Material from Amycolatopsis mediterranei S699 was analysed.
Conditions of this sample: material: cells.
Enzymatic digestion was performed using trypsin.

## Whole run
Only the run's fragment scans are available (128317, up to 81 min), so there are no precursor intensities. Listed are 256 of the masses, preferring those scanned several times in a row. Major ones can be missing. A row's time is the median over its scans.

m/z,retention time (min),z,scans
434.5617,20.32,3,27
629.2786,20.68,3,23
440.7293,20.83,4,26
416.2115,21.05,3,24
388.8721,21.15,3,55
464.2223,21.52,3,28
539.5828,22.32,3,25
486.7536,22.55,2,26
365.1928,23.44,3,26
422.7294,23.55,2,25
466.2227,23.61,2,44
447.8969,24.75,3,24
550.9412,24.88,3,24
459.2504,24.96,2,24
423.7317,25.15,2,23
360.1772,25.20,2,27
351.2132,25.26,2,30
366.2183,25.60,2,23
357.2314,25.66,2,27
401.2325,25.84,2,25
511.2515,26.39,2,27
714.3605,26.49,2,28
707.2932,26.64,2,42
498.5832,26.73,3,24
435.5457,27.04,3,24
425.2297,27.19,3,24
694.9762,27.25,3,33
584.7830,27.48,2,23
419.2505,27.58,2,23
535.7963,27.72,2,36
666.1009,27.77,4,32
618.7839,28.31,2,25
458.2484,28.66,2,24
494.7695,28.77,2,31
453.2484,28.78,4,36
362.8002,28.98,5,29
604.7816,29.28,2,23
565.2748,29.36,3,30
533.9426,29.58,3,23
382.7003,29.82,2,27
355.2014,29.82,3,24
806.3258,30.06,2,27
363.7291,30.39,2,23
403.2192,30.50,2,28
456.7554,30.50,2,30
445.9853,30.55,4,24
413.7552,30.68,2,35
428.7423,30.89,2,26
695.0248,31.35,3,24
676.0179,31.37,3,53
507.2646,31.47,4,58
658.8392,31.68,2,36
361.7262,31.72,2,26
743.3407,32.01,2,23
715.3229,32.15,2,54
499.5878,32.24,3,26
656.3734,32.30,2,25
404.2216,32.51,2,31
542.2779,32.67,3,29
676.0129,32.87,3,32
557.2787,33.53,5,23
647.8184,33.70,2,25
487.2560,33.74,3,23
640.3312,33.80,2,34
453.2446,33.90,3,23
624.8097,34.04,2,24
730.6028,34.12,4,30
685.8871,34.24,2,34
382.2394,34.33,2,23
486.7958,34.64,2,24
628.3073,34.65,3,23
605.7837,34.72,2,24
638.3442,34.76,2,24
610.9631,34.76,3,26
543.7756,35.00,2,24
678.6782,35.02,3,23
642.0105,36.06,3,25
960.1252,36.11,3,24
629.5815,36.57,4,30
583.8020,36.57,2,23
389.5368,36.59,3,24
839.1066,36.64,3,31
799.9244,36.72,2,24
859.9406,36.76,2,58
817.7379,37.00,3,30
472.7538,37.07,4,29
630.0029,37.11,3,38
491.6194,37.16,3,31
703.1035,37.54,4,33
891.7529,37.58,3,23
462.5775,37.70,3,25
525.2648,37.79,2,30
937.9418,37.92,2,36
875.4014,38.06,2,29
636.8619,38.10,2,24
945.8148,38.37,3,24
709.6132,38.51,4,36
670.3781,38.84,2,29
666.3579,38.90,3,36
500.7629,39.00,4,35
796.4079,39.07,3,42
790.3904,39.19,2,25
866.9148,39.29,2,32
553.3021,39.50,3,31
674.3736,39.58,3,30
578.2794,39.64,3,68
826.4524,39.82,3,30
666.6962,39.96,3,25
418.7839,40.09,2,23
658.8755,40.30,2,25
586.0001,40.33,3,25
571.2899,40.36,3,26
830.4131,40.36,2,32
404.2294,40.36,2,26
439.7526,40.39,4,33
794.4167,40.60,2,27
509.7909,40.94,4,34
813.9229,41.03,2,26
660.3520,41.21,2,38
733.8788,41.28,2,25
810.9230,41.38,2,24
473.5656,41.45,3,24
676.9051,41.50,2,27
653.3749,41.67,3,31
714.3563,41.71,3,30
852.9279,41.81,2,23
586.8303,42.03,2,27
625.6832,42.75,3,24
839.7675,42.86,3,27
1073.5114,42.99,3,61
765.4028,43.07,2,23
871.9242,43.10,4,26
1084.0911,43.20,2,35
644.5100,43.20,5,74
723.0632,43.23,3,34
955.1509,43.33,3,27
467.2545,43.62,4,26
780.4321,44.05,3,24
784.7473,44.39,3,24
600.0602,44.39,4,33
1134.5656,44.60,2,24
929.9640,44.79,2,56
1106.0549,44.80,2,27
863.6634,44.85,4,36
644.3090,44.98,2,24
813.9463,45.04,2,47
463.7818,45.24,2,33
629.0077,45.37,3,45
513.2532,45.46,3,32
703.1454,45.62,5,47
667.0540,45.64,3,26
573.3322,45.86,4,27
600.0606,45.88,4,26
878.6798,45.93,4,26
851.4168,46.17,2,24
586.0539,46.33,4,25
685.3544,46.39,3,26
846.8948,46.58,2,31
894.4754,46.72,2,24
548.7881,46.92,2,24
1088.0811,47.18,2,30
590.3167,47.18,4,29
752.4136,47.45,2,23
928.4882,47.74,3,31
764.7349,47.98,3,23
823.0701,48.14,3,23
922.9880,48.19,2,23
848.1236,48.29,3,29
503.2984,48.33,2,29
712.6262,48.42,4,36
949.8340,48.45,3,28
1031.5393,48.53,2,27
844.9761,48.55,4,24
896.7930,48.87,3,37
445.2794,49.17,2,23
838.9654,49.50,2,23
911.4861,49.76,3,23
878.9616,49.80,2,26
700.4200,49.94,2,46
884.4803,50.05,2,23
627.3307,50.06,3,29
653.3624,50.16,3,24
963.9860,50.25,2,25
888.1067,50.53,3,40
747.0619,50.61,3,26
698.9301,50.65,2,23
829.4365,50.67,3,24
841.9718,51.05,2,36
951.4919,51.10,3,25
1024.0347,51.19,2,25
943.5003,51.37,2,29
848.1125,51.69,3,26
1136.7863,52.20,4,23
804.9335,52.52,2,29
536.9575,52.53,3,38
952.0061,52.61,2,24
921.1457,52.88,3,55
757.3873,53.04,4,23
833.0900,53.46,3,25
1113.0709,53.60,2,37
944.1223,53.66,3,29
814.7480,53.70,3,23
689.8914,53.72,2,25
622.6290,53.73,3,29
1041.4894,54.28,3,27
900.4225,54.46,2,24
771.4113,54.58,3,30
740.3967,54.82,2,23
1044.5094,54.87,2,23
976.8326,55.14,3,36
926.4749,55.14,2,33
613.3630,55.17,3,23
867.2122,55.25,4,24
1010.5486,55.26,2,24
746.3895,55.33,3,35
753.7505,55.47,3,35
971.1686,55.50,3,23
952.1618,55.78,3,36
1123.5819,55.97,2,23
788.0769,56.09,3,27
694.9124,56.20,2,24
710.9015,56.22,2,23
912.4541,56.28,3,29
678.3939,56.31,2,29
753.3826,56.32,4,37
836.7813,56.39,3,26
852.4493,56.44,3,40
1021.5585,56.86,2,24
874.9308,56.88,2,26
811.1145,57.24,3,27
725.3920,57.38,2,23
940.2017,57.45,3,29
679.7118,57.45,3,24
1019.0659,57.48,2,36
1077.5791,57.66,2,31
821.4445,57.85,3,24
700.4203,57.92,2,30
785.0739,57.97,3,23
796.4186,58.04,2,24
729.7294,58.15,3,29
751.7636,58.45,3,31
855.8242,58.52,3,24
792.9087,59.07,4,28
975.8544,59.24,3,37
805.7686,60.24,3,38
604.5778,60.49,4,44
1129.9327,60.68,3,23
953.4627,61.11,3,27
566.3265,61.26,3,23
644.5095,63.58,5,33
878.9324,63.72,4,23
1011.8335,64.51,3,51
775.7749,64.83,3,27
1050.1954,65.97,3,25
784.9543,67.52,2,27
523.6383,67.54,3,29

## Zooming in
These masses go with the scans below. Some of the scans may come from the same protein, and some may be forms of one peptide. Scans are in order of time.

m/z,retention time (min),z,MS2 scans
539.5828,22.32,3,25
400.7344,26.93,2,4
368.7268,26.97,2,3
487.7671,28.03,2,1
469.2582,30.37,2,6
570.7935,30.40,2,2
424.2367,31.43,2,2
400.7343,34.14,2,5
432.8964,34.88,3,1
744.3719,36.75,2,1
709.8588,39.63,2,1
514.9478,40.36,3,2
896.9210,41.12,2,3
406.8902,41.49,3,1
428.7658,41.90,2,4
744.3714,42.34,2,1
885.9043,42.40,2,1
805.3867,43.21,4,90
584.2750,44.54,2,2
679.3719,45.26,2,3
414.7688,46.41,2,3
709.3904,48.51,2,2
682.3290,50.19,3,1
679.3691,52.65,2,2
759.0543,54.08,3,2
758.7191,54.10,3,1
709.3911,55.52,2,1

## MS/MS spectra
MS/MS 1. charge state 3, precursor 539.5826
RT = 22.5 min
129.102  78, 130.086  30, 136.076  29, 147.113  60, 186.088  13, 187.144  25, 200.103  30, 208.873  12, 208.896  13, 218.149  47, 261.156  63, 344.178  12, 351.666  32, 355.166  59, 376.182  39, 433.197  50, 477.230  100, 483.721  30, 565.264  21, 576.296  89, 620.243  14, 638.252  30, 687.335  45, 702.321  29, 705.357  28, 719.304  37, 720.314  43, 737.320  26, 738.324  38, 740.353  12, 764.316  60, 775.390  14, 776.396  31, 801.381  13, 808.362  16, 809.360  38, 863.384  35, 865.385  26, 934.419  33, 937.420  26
Top hit: unidentified

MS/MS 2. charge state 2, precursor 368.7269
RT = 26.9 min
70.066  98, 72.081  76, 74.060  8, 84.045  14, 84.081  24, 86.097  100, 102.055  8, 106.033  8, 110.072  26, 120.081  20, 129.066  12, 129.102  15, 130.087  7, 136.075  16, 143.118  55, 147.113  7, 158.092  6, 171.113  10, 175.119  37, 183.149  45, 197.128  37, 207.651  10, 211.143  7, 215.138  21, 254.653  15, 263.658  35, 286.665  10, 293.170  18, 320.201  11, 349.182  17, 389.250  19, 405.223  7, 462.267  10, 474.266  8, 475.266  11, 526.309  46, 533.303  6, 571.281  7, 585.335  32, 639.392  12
Top hit: not identified

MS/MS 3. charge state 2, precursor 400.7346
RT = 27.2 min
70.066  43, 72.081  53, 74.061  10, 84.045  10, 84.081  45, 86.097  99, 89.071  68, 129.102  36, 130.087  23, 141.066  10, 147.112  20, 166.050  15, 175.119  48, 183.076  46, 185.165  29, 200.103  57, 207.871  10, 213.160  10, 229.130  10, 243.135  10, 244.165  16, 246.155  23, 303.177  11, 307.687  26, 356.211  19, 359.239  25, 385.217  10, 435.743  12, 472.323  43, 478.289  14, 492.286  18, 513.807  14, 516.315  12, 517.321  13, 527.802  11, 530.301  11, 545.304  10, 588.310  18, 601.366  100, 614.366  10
Top hit: AQELIAR
Confidence: confident, 99%
Next best: none
Source protein: NADH dehydrogenase I subunit E (RAM_02685, A0A9R0U5Y7)
Peak assignments:
601.366,y5
86.097,immonium L/I
200.103,b2
175.119,y1
183.076,b2-NH3
472.323,y4
359.239,y3
246.155,y2
356.211,y6-H2O++
229.130,y2-NH3
243.135,int(EL)
84.045,immonium E-H2O

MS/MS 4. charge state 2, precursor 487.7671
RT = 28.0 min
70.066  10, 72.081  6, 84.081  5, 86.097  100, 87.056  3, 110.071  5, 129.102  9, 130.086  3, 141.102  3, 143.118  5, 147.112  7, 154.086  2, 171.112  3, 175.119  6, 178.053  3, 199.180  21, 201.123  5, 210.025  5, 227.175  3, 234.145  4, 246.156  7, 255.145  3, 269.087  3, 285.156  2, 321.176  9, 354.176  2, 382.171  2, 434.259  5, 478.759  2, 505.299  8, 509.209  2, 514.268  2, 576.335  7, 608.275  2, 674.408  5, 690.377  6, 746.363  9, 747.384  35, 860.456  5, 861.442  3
Top hit: GGLGNAALSSK
Confidence: confident, 99%
Next best: none
Source protein: GTPase Obg (obgE, A0A9R0P366)
Peak assignments:
86.097,immonium L/I
321.176,y3
129.102,y1-H2O
505.299,y5
576.335,y6
147.112,y1
690.377,y7
201.123,int(LS)
434.259,y4
84.081,immonium K-NH3
143.118,int(GL-CO)
234.145,y2
87.056,a2
171.112,int(GL)
130.086,y1-NH3
382.171,b5-NH3
285.156,b4
478.759,prec-H2O++

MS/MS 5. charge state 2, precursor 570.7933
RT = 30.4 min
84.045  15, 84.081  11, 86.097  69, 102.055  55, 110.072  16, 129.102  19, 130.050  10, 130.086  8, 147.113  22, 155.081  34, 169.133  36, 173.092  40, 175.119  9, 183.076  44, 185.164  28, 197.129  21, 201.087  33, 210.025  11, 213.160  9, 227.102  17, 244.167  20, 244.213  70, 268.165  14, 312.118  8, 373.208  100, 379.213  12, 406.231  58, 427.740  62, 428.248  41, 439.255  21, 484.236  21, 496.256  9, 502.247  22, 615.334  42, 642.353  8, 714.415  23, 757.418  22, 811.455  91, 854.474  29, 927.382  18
Top hit: EAEPVLEPEK
Confidence: confident, 99%
Next best: none
Source protein: GTPase Obg (obgE, A0A9R0P366)
Peak assignments:
373.208,y3
811.455,y7
86.097,immonium L/I
406.231,y7++
102.055,a1
183.076,b2-H2O
615.334,y5
173.092,a2
169.133,int(PV-CO)
201.087,b2
185.164,int(VL-CO)
147.113,y1
502.247,y4
439.255,int(EPVL)
484.236,y4-H2O
197.129,int(PV)
129.102,y1-H2O
227.102,int(EP)
84.045,immonium E-H2O
84.081,immonium K-NH3
213.160,int(VL)
312.118,b3-H2O
130.086,y1-NH3

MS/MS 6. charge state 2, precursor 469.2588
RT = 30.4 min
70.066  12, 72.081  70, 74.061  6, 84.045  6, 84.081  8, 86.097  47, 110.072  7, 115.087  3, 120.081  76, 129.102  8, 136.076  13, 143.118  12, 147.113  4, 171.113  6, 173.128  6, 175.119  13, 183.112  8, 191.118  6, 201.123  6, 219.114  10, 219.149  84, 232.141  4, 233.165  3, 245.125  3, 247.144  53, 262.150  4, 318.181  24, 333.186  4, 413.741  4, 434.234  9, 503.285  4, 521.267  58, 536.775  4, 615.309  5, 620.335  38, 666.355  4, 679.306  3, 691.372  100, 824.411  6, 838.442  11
Top hit: VFAVSTASR
Confidence: confident, 99%
Next best: none
Source protein: GTPase Obg (obgE, A0A9R0P366)
Peak assignments:
691.372,y7
219.149,a2
120.081,immonium F
72.081,immonium V
521.267,y5
247.144,b2
620.335,y6
318.181,b3
175.119,y1
143.118,int(AV-CO)
838.442,y8
219.114,int(FA)
434.234,y4
171.113,int(AV)
191.118,int(FA-CO)
74.061,immonium T
333.186,y3
262.150,y2
245.125,y2-NH3

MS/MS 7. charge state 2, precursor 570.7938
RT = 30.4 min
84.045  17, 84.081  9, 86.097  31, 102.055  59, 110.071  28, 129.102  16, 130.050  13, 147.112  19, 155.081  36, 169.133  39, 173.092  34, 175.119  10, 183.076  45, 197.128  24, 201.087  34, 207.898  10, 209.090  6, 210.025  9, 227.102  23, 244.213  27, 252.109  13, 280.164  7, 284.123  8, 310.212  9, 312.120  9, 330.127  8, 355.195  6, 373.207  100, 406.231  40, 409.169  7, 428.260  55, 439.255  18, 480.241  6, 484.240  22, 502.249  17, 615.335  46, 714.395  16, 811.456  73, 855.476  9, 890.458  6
Same precursor as scan 5 and at about the same time. The peaks in common include scan 5's b2, y1, y3, y4, y5, y7 and y7++.
Top hit: EAEPVLEPEK
Confidence: confident, 99%
Next best: none
Source protein: GTPase Obg (obgE, A0A9R0P366)
Peak assignments:
373.207,y3
811.456,y7
102.055,a1
615.335,y5
183.076,b2-H2O
406.231,y7++
169.133,int(PV-CO)
201.087,b2
173.092,a2
86.097,immonium L/I
197.128,int(PV)
227.102,int(EP)
484.240,y4-H2O
147.112,y1
439.255,int(EPVL)
502.249,y4
84.045,immonium E-H2O
129.102,y1-H2O
714.395,y6
84.081,immonium K-NH3
310.212,int(PVL)
312.120,b3-H2O
330.127,b3
409.169,b4-H2O
209.090,int(EP-H2O)
355.195,y3-H2O

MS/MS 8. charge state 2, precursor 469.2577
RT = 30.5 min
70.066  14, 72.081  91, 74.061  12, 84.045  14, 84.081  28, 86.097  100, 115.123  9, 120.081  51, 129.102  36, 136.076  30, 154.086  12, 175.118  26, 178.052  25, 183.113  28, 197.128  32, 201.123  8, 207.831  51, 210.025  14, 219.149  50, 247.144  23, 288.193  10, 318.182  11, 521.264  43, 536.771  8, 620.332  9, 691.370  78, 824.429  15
Same precursor as scan 6 and at about the same time. The peaks in common include scan 6's b2, b3, y1, y5, y6 and y7.
Top hit: VFAVSTASR
Confidence: confident, 99%
Next best: none
Source protein: GTPase Obg (obgE, A0A9R0P366)
Peak assignments:
72.081,immonium V
691.370,y7
120.081,immonium F
219.149,a2
521.264,y5
175.118,y1
247.144,b2
74.061,immonium T
318.182,b3
620.332,y6

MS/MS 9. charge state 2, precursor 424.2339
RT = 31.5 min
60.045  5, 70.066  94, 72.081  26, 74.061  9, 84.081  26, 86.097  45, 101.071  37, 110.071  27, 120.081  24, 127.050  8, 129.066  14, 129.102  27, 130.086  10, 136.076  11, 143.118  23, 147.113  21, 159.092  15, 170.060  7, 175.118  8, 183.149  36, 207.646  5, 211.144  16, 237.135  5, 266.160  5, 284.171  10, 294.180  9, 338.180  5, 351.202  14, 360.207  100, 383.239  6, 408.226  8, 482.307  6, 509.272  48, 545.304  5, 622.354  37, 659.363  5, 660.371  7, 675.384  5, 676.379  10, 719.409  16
Top hit: GAPLTNFK
Confidence: fairly confident, 90%
Next best: none
Source protein: NADH dehydrogenase I subunit E (RAM_02685, A0A9R0U5Y7)
Peak assignments:
360.207,y6++
70.066,immonium P
509.272,y4
86.097,immonium L/I
101.071,a2
622.354,y5
183.149,int(PL-CO)
129.102,y1-H2O
84.081,immonium K-NH3
120.081,immonium F
147.113,y1
719.409,y6
211.144,int(PL)
129.066,b2
351.202,y6-H2O++
130.086,y1-NH3
74.061,immonium T
294.180,y2
408.226,y3

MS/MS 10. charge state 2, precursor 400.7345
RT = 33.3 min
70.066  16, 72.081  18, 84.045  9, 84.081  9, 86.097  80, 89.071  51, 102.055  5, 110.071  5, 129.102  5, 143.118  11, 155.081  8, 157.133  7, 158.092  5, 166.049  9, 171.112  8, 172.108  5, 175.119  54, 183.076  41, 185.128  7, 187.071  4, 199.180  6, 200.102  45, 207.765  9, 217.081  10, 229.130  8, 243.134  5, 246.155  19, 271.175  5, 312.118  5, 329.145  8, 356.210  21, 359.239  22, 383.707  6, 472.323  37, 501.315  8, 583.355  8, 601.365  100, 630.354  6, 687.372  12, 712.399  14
Same precursor as scan 3, but 6 min later. Shared peaks include scan 3's b2, y1, y2, y3, y4 and y5.
Top hit: AQELIAR
Confidence: confident, 99%
Next best: none
Source protein: NADH dehydrogenase I subunit E (RAM_02685, A0A9R0U5Y7)
Peak assignments:
601.365,y5
86.097,immonium L/I
175.119,y1
200.102,b2
183.076,b2-NH3
472.323,y4
359.239,y3
356.210,y6-H2O++
246.155,y2
712.399,y6-NH3
84.045,immonium E-H2O
583.355,y5-H2O
229.130,y2-NH3
329.145,b3
157.133,int(IA-CO)
185.128,int(IA)
158.092,y1-NH3
172.108,a2
102.055,immonium E
312.118,b3-NH3
243.134,int(EL)

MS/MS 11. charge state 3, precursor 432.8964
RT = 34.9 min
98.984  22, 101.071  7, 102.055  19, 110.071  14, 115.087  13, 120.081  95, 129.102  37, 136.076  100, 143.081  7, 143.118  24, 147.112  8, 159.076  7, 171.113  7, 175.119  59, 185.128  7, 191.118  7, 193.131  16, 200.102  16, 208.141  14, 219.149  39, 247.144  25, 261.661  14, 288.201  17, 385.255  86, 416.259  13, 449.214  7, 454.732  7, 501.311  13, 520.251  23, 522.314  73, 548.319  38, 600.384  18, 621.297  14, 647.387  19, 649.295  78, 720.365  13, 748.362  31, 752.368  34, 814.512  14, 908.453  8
Top hit: VFAAGVDDPHLR
Confidence: fairly confident, 90%
Next best: none
Source protein: Metallophosphoesterase (RAM_45435, A0A9R0P7A8)
Peak assignments:
120.081,immonium F
522.314,y4
175.119,y1
219.149,a2
752.368,y6
247.144,b2
288.201,y2
200.102,int(AAG)
261.661,y4++
110.071,immonium H
908.453,y8
454.732,y8++
Probable co-eluting peptide: REYAEVYPLR/3 at m/z 432.56, with y3 385.255, b3 449.214, b4 520.251, y4 548.319, y5 647.387, b5 649.295, b6 748.362

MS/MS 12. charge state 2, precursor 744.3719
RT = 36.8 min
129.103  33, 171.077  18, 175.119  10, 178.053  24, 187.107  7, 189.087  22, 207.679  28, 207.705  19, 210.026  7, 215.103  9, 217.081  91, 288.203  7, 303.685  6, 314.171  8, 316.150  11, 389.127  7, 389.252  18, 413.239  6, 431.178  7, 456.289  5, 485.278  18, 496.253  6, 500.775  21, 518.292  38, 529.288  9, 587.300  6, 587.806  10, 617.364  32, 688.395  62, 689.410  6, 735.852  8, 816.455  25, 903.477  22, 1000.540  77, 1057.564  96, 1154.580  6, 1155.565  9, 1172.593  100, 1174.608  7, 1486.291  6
Top hit: TDVDGPSQAVETLR
Confidence: confident, 99%
Next best: none
Source protein: NADH dehydrogenase I subunit E (RAM_02685, A0A9R0U5Y7)
Peak assignments:
1172.593,y11
1057.564,y10
217.081,b2
1000.540,y9
688.395,y6
518.292,y4
617.364,y5
816.455,y7
189.087,a2
903.477,y8
500.775,y9++
389.252,y3
316.150,b3
175.119,y1
215.103,int(DV)
1155.565,y11-NH3
529.288,y10++
735.852,prec-NH3++
187.107,int(DV-CO)
431.178,b4
288.203,y2
1154.580,y11-H2O

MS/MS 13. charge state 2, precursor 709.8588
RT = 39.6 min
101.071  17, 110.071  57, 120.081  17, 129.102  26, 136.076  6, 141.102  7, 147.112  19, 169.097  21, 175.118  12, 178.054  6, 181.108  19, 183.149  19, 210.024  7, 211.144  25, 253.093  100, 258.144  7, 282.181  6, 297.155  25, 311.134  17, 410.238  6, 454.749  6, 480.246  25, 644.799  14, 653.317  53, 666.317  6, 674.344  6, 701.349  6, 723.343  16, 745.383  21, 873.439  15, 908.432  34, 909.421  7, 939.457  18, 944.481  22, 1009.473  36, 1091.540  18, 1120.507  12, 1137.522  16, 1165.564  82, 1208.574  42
Top hit: LPAQTGQGWGFEK
Confidence: confident, 99%
Next best: none
Source protein: Carbon-monoxide dehydrogenase medium subunit (RAM_26710, A0A9R0P082)
Peak assignments:
653.317,y12++
1208.574,y11
1009.473,y9
908.432,y8
129.102,y1-H2O
297.155,int(PAQ)
480.246,y4
211.144,b2
169.097,int(PA)
183.149,a2
147.112,y1
939.457,b9
120.081,immonium F
101.071,immonium Q
1137.522,y10
723.343,y6
644.799,y12-NH3++
1120.507,y10-NH3
141.102,int(PA-CO)
258.144,y2-H2O
701.349,prec-NH3++
282.181,b3
410.238,b4
666.317,y5

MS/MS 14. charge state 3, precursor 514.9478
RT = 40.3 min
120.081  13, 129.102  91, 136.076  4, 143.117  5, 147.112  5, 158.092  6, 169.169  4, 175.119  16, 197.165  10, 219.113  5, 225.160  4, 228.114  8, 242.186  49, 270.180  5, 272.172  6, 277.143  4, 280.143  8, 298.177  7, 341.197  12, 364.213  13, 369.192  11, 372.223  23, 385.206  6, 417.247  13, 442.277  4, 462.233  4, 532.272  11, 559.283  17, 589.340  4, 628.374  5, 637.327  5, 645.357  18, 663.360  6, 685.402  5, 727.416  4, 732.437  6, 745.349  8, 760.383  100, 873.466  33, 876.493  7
Top hit: KAPGFALLGEPGETR
Confidence: fairly confident, 90%
Next best: none
Source protein: GTPase Obg (obgE, A0A9R0P366)
Peak assignments:
559.283,y5
175.119,y1
120.081,immonium F
745.349,y7
280.143,y5++
158.092,y1-NH3
685.402,b7
462.233,y4

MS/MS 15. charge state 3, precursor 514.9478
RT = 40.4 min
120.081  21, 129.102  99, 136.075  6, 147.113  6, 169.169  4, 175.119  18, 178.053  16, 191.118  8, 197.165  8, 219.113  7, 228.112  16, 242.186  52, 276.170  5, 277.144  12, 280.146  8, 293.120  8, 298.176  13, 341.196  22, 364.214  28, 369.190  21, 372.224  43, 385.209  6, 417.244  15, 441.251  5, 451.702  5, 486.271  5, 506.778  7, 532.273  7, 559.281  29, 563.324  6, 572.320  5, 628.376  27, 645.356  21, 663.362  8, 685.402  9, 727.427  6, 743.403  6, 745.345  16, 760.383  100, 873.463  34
Same precursor as scan 14 and at about the same time. The peaks in common include that scan's b7, y1, y5, y5++ and y7.
Top hit: KAPGFALLGEPGETR
Confidence: fairly confident, 90%
Next best: none
Source protein: GTPase Obg (obgE, A0A9R0P366)
Peak assignments:
559.281,y5
120.081,immonium F
175.119,y1
745.345,y7
685.402,b7
280.146,y5++
572.320,b6
276.170,y2

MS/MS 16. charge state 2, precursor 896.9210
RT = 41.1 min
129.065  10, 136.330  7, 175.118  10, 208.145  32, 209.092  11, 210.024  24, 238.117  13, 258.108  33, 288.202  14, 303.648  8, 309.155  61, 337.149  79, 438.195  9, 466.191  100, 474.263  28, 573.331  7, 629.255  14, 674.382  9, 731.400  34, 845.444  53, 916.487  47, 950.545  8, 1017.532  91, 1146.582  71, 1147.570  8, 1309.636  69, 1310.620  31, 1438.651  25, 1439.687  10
Top hit: EPGAEYETANGTVGEIR
Confidence: confident, 99%
Next best: none
Source protein: Activator of Hsp90 ATPase homologue 1/2-like C-terminal domain-containing protein (RAM_11265, A0A9R0NU79)
Peak assignments:
466.191,b5-H2O
1017.532,y10
337.149,b4-H2O
1146.582,y11
1309.636,y12
845.444,y8
916.487,y9
731.400,y7
258.108,int(GAE)
474.263,y4
288.202,y2
629.255,b6-H2O
209.092,b2-H2O
129.065,int(GA)
175.118,y1
674.382,y6
573.331,y5

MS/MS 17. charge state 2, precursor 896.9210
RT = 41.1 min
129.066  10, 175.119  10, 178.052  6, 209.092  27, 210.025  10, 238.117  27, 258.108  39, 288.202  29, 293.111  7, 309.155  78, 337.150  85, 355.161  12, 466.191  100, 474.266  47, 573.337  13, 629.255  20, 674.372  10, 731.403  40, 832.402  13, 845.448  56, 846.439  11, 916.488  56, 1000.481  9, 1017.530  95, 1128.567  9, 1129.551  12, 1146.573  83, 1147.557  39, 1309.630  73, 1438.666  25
The same precursor as scan 16 and at about the same time. Recurring here: that scan's y4, y5, y7, y8, y9, y10, y11 and y12.
Top hit: EPGAEYETANGTVGEIR
Confidence: confident, 99%
Next best: none
Source protein: Activator of Hsp90 ATPase homologue 1/2-like C-terminal domain-containing protein (RAM_11265, A0A9R0NU79)
Peak assignments:
466.191,b5-H2O
1017.530,y10
337.150,b4-H2O
1146.573,y11
1309.630,y12
845.448,y8
916.488,y9
474.266,y4
731.403,y7
258.108,int(GAE)
288.202,y2
209.092,b2-H2O
1438.666,y13
629.255,b6-H2O
832.402,y16++
573.337,y5
1129.551,y11-NH3
355.161,b4
129.066,int(GA)
175.119,y1
1128.567,y11-H2O
293.111,int(EY)

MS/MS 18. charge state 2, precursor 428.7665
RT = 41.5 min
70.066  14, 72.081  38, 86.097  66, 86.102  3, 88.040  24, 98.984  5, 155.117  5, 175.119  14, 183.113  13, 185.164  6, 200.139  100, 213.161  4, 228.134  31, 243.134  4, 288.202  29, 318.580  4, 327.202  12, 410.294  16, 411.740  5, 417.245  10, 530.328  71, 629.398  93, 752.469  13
Top hit: NLVLELR
Confidence: confident, 99%
Next best: none
Source protein: GTPase Obg (obgE, A0A9R0P366)
Peak assignments:
200.139,a2
629.398,y5
530.328,y4
86.097,immonium L/I
72.081,immonium V
228.134,b2
288.202,y2
175.119,y1
327.202,b3
417.245,y3
185.164,int(LV-CO)
213.161,int(LV)
243.134,int(LE)

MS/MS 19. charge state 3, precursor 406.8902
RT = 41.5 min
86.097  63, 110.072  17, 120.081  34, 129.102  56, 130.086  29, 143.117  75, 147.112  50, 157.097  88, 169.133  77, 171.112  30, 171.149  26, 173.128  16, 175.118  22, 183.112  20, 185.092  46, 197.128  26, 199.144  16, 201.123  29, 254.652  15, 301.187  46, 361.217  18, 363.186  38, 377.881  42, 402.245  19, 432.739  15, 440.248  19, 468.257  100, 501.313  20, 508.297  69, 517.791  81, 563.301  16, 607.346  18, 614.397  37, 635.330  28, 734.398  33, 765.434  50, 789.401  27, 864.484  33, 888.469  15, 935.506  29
Top hit: SPVAFRPYPGK
Confidence: fairly confident, 90%
Next best: none
Source protein: SnoaL-like domain-containing protein (RAM_17510, A0A9R0NWK8)
Peak assignments:
468.257,y8++
157.097,a2
517.791,y9++
129.102,y1-H2O
147.112,y1
301.187,y3
185.092,b2
377.881,y10+++
120.081,immonium F
130.086,y1-NH3
935.506,y8
432.739,y7++

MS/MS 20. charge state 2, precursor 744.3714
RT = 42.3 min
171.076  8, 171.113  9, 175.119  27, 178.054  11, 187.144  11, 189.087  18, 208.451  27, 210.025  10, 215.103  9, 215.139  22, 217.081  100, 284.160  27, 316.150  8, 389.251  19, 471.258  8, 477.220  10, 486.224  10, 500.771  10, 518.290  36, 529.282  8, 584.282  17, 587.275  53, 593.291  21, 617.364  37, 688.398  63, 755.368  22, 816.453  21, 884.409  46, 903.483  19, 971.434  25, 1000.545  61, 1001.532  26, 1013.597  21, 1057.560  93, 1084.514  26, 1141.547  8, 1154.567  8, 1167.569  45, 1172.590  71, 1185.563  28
The same precursor as scan 12, but 6 min later. Shared peaks include scan 12's y6, y7, y8, y9, y9++, y10, y10++ and y11.
Top hit: TDVDGPSQAVETLR
Confidence: confident, 99%
Next best: none
Source protein: NADH dehydrogenase I subunit E (RAM_02685, A0A9R0U5Y7)
Peak assignments:
217.081,b2
1057.560,y10
1172.590,y11
688.398,y6
1000.545,y9
617.364,y5
518.290,y4
175.119,y1
215.139,int(TL)
816.453,y7
389.251,y3
903.483,y8
189.087,a2
187.144,int(TL-CO)
500.771,y9++
171.113,int(AV)
215.103,int(DV)
1154.567,y11-H2O
529.282,y10++
316.150,b3

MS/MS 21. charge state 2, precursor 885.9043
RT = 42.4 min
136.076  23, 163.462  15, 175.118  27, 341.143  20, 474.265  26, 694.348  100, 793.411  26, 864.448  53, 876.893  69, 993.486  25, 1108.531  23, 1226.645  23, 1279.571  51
Top hit: QTDFGNDEAVGYLADR
Confidence: confident, 99%
Next best: none
Source protein: GTPase Obg (obgE, A0A9R0P366)
Peak assignments:
694.348,y6
876.893,prec-H2O++
864.448,y8
1279.571,y12
175.118,y1
474.265,y4
793.411,y7
993.486,y9
1108.531,y10
136.076,immonium Y

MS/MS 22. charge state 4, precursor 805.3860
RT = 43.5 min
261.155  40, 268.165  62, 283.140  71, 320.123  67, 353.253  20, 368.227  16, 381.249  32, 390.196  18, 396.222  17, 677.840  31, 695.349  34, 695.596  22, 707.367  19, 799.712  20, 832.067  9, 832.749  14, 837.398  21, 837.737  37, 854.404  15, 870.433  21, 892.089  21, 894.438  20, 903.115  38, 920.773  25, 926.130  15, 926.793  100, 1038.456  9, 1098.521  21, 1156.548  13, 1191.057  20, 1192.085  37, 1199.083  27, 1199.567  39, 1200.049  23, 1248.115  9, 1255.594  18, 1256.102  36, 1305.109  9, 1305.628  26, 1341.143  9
Top hit: unknown

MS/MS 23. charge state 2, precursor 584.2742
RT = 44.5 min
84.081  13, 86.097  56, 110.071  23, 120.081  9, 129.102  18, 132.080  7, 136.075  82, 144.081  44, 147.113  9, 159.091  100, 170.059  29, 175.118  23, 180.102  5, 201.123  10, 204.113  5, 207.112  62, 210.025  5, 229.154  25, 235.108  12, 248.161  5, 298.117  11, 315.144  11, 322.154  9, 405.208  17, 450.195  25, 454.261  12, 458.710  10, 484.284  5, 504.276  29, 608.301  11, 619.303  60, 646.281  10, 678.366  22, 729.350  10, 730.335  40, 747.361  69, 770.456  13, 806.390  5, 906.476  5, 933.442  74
Top hit: AYWQDVTER
Confidence: confident, 99%
Next best: none
Source protein: Activator of Hsp90 ATPase homologue 1/2-like C-terminal domain-containing protein (RAM_11265, A0A9R0NU79)
Peak assignments:
159.091,immonium W
136.075,immonium Y
933.442,y7
747.361,y6
207.112,a2
619.303,y5
730.335,y6-NH3
504.276,y4
175.118,y1
405.208,y3
235.108,b2
315.144,int(WQ)
729.350,y6-H2O
458.710,y7-NH3++
201.123,int(VT)

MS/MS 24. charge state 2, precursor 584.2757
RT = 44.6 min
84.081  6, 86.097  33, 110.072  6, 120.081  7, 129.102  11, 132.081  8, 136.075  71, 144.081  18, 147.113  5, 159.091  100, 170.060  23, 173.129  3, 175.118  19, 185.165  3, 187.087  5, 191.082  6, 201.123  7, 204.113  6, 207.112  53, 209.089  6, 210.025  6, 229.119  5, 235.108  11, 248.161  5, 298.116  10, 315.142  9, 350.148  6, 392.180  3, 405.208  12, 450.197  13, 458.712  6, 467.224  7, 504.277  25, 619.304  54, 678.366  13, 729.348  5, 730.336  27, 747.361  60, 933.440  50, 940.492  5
The same precursor as scan 23 and at about the same time. The peaks in common include scan 23's b2, y1, y3, y4, y5, y6 and y7.
Top hit: AYWQDVTER
Confidence: confident, 99%
Next best: none
Source protein: Activator of Hsp90 ATPase homologue 1/2-like C-terminal domain-containing protein (RAM_11265, A0A9R0NU79)
Peak assignments:
159.091,immonium W
136.075,immonium Y
747.361,y6
619.304,y5
207.112,a2
933.440,y7
730.336,y6-NH3
504.277,y4
175.118,y1
405.208,y3
235.108,b2
315.142,int(WQ)
201.123,int(VT)
467.224,y7++
350.148,int(YW)
458.712,y7-NH3++
729.348,y6-H2O
173.129,int(VT-CO)

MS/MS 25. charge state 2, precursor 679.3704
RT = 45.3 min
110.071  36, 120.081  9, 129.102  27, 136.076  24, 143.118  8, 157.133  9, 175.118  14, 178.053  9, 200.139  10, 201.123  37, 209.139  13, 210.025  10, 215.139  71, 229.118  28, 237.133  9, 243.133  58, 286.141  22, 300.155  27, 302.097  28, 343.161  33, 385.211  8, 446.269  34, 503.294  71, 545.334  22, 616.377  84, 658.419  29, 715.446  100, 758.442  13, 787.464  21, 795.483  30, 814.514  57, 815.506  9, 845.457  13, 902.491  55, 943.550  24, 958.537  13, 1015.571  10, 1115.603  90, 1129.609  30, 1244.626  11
Top hit: LEGDEVVIGALSR
Confidence: confident, 99%
Next best: none
Source protein: Carbon-monoxide dehydrogenase medium subunit (RAM_26710, A0A9R0P082)
Peak assignments:
715.446,y7
1115.603,y11
616.377,y6
503.294,y5
215.139,a2
243.133,b2
814.514,y8
201.123,int(LS)
446.269,y4
302.097,int(EGD)
300.155,b3
943.550,y9
175.118,y1
Probable co-eluting peptide: VENLDELVTVAR/2 at m/z 679.37, with b2 229.118, b3 343.161, y6 658.419, y7 787.464, y8 902.491, y9 1015.571

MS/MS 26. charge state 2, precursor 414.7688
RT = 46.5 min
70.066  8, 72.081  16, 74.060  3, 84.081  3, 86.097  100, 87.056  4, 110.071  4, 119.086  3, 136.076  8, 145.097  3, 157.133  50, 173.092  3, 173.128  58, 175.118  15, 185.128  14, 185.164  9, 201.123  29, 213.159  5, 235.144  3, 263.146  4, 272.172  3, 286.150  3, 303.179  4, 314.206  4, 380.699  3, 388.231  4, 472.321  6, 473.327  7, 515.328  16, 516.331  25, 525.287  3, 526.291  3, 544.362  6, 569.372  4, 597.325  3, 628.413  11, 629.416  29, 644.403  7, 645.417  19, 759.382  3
Top hit: AITAAILR
Confidence: tentative, 50%
Next best: other (tentative, 50%)
Source protein: SnoaL-like domain-containing protein (RAM_17510, A0A9R0NWK8), if the peptide is right
Peak assignments:
86.097,immonium L/I
157.133,a2
175.118,y1
185.128,b2
644.403,y6
472.321,y4
74.060,immonium T

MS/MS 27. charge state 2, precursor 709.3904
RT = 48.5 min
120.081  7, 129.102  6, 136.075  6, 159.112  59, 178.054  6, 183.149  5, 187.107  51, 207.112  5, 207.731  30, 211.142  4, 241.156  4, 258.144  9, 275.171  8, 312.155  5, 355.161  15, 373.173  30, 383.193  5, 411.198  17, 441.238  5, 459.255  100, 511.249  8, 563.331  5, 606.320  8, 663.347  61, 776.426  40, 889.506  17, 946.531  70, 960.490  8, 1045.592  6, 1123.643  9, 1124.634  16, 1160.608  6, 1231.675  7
Top hit: SVADVGLLGFPSAGK
Confidence: confident, 99%
Next best: none
Source protein: GTPase Obg (obgE, A0A9R0P366)
Peak assignments:
459.255,y5
946.531,y10
663.347,y7
159.112,a2
187.107,b2
776.426,y8
373.173,b4
889.506,y9
355.161,b4-H2O
258.144,b3
275.171,y3
606.320,y6
511.249,b6-H2O
1231.675,y13
120.081,immonium F
129.102,y1-H2O
1045.592,y11
441.238,y5-H2O

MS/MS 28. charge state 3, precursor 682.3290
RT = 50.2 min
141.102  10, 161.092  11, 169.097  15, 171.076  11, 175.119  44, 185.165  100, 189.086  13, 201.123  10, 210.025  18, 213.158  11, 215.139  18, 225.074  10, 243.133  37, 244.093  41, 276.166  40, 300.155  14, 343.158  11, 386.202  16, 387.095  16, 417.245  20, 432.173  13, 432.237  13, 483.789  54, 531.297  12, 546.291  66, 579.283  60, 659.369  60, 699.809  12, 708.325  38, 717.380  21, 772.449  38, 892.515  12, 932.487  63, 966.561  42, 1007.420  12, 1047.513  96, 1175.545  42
Top hit: no confident match

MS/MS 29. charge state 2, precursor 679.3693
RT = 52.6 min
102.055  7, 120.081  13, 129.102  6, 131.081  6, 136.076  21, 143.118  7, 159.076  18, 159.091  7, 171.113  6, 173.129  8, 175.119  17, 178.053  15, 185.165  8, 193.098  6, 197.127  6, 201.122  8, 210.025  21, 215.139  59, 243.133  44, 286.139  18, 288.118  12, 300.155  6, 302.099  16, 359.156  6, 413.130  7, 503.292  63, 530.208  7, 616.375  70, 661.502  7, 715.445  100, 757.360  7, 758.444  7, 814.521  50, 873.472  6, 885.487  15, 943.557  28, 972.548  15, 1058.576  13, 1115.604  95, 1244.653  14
Same precursor as scan 25, but 7 min later. Shared peaks include scan 25's b3, y1, y5, y6, y7, y8, y9 and y11.
Top hit: LEGDEVVIGALSR
Confidence: confident, 99%
Next best: none
Source protein: Carbon-monoxide dehydrogenase medium subunit (RAM_26710, A0A9R0P082)
Peak assignments:
715.445,y7
1115.604,y11
616.375,y6
503.292,y5
215.139,a2
814.521,y8
243.133,b2
943.557,y9
175.119,y1
302.099,int(EGD)
1244.653,y12
1058.576,y10
201.122,int(LS)
173.129,int(LS-CO)
143.118,int(IG-CO)
102.055,immonium E
300.155,b3
171.113,int(IG)

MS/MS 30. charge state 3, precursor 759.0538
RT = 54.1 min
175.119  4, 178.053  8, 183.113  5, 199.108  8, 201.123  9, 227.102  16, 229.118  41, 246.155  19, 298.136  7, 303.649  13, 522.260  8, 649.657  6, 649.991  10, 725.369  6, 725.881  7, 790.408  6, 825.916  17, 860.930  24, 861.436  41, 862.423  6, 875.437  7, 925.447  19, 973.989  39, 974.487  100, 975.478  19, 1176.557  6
Top hit: IDVPEAAELAEFVRPDFEAR at M+1
Confidence: fairly confident, 90%
Next best: none
Source protein: GTPase Obg (obgE, A0A9R0P366)
Peak assignments:
974.487,y17++ M+1
229.118,b2
861.436,y15++ M+1
973.989,y17++
860.930,y15++
246.155,y2
925.447,y16++
649.991,y17+++ M+1
201.123,a2
522.260,y4
298.136,int(PEA)
649.657,y17+++
725.369,y12++
175.119,y1

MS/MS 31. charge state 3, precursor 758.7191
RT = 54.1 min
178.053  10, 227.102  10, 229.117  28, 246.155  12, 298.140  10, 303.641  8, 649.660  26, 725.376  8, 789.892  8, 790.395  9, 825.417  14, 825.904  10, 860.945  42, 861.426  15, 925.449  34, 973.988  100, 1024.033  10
Top hit: IDVPEAAELAEFVRPDFEAR
Confidence: fairly confident, 90%
Next best: none
Source protein: GTPase Obg (obgE, A0A9R0P366)
Peak assignments:
973.988,y17++
860.945,y15++
925.449,y16++
229.117,b2
649.660,y17+++
825.417,y14++
246.155,y2
227.102,int(PE)
298.140,int(PEA)
790.395,y13++ M+1
725.376,y12++
789.892,y13++

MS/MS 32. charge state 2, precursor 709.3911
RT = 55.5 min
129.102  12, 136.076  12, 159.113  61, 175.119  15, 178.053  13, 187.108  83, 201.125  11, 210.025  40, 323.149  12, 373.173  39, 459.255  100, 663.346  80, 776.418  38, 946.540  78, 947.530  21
Same precursor as scan 27, but 7 min later. The peaks in common include scan 27's b2, b4, y5, y7 and y10.
Top hit: SVADVGLLGFPSAGK
Confidence: fairly confident, 90%
Next best: none
Source protein: GTPase Obg (obgE, A0A9R0P366)
Peak assignments:
459.255,y5
187.108,b2
663.346,y7
946.540,y10
159.113,a2
373.173,b4
129.102,y1-H2O

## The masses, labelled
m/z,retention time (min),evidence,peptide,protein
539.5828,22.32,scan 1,unlabelled,-
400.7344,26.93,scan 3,AQELIAR,NADH dehydrogenase I subunit E (A0A9R0U5Y7)
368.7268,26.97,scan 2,unlabelled,-
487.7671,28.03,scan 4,GGLGNAALSSK,obgE
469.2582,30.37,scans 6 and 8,VFAVSTASR,obgE
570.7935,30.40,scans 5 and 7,EAEPVLEPEK,obgE
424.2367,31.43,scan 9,GAPLTNFK,NADH dehydrogenase I subunit E (A0A9R0U5Y7)
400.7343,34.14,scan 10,AQELIAR,NADH dehydrogenase I subunit E (A0A9R0U5Y7)
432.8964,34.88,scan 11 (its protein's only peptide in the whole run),VFAAGVDDPHLR,Metallophosphoesterase (A0A9R0P7A8) (rests on one peptide)
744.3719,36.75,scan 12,TDVDGPSQAVETLR,NADH dehydrogenase I subunit E (A0A9R0U5Y7)
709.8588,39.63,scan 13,LPAQTGQGWGFEK,Carbon-monoxide dehydrogenase medium subunit (A0A9R0P082)
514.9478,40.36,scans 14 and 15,KAPGFALLGEPGETR,obgE
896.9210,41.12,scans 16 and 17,EPGAEYETANGTVGEIR,Activator of Hsp90 ATPase homologue 1/2-like C-terminal domain-containing protein (A0A9R0NU79)
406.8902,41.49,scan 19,SPVAFRPYPGK,SnoaL-like domain-containing protein (A0A9R0NWK8)
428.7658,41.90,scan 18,NLVLELR,obgE
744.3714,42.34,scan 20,TDVDGPSQAVETLR,NADH dehydrogenase I subunit E (A0A9R0U5Y7)
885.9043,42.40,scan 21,QTDFGNDEAVGYLADR,obgE
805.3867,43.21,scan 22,unlabelled,-
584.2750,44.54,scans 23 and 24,AYWQDVTER,Activator of Hsp90 ATPase homologue 1/2-like C-terminal domain-containing protein (A0A9R0NU79)
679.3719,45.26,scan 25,LEGDEVVIGALSR,Carbon-monoxide dehydrogenase medium subunit (A0A9R0P082)
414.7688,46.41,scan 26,AITAAILR (only a guess),"SnoaL-like domain-containing protein (A0A9R0NWK8), if the peptide is right"
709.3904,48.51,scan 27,SVADVGLLGFPSAGK,obgE
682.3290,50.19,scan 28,unlabelled,-
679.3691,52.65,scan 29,LEGDEVVIGALSR,Carbon-monoxide dehydrogenase medium subunit (A0A9R0P082)
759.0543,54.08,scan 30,IDVPEAAELAEFVRPDFEAR at M+1,obgE
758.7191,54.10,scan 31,IDVPEAAELAEFVRPDFEAR,obgE
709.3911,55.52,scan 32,SVADVGLLGFPSAGK,obgE

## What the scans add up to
- Scans 3, 9, 10, 12 and 20: 3 peptides of NADH dehydrogenase I subunit E (RAM_02685, A0A9R0U5Y7). These scans cover residues 57-63, 220-227 and 246-259 of its 285 residues.
- Scans 4, 5, 6, 7, 8, 14, 15, 18, 21, 27, 30, 31 and 32: 8 peptides of GTPase Obg (obgE, A0A9R0P366). These scans cover residues 124-134, 137-173, 290-309, 313-321, 340-349 and 387-402 of its 485 residues.
- Scans 13, 25 and 29: 2 peptides of Carbon-monoxide dehydrogenase medium subunit (RAM_26710, A0A9R0P082). These scans cover residues 65-77 and 172-184 of its 270 residues.
- Scans 16, 17, 23 and 24: 2 peptides of Activator of Hsp90 ATPase homologue 1/2-like C-terminal domain-containing protein (RAM_11265, A0A9R0NU79). These scans cover residues 47-63 and 117-125 of its 133 residues.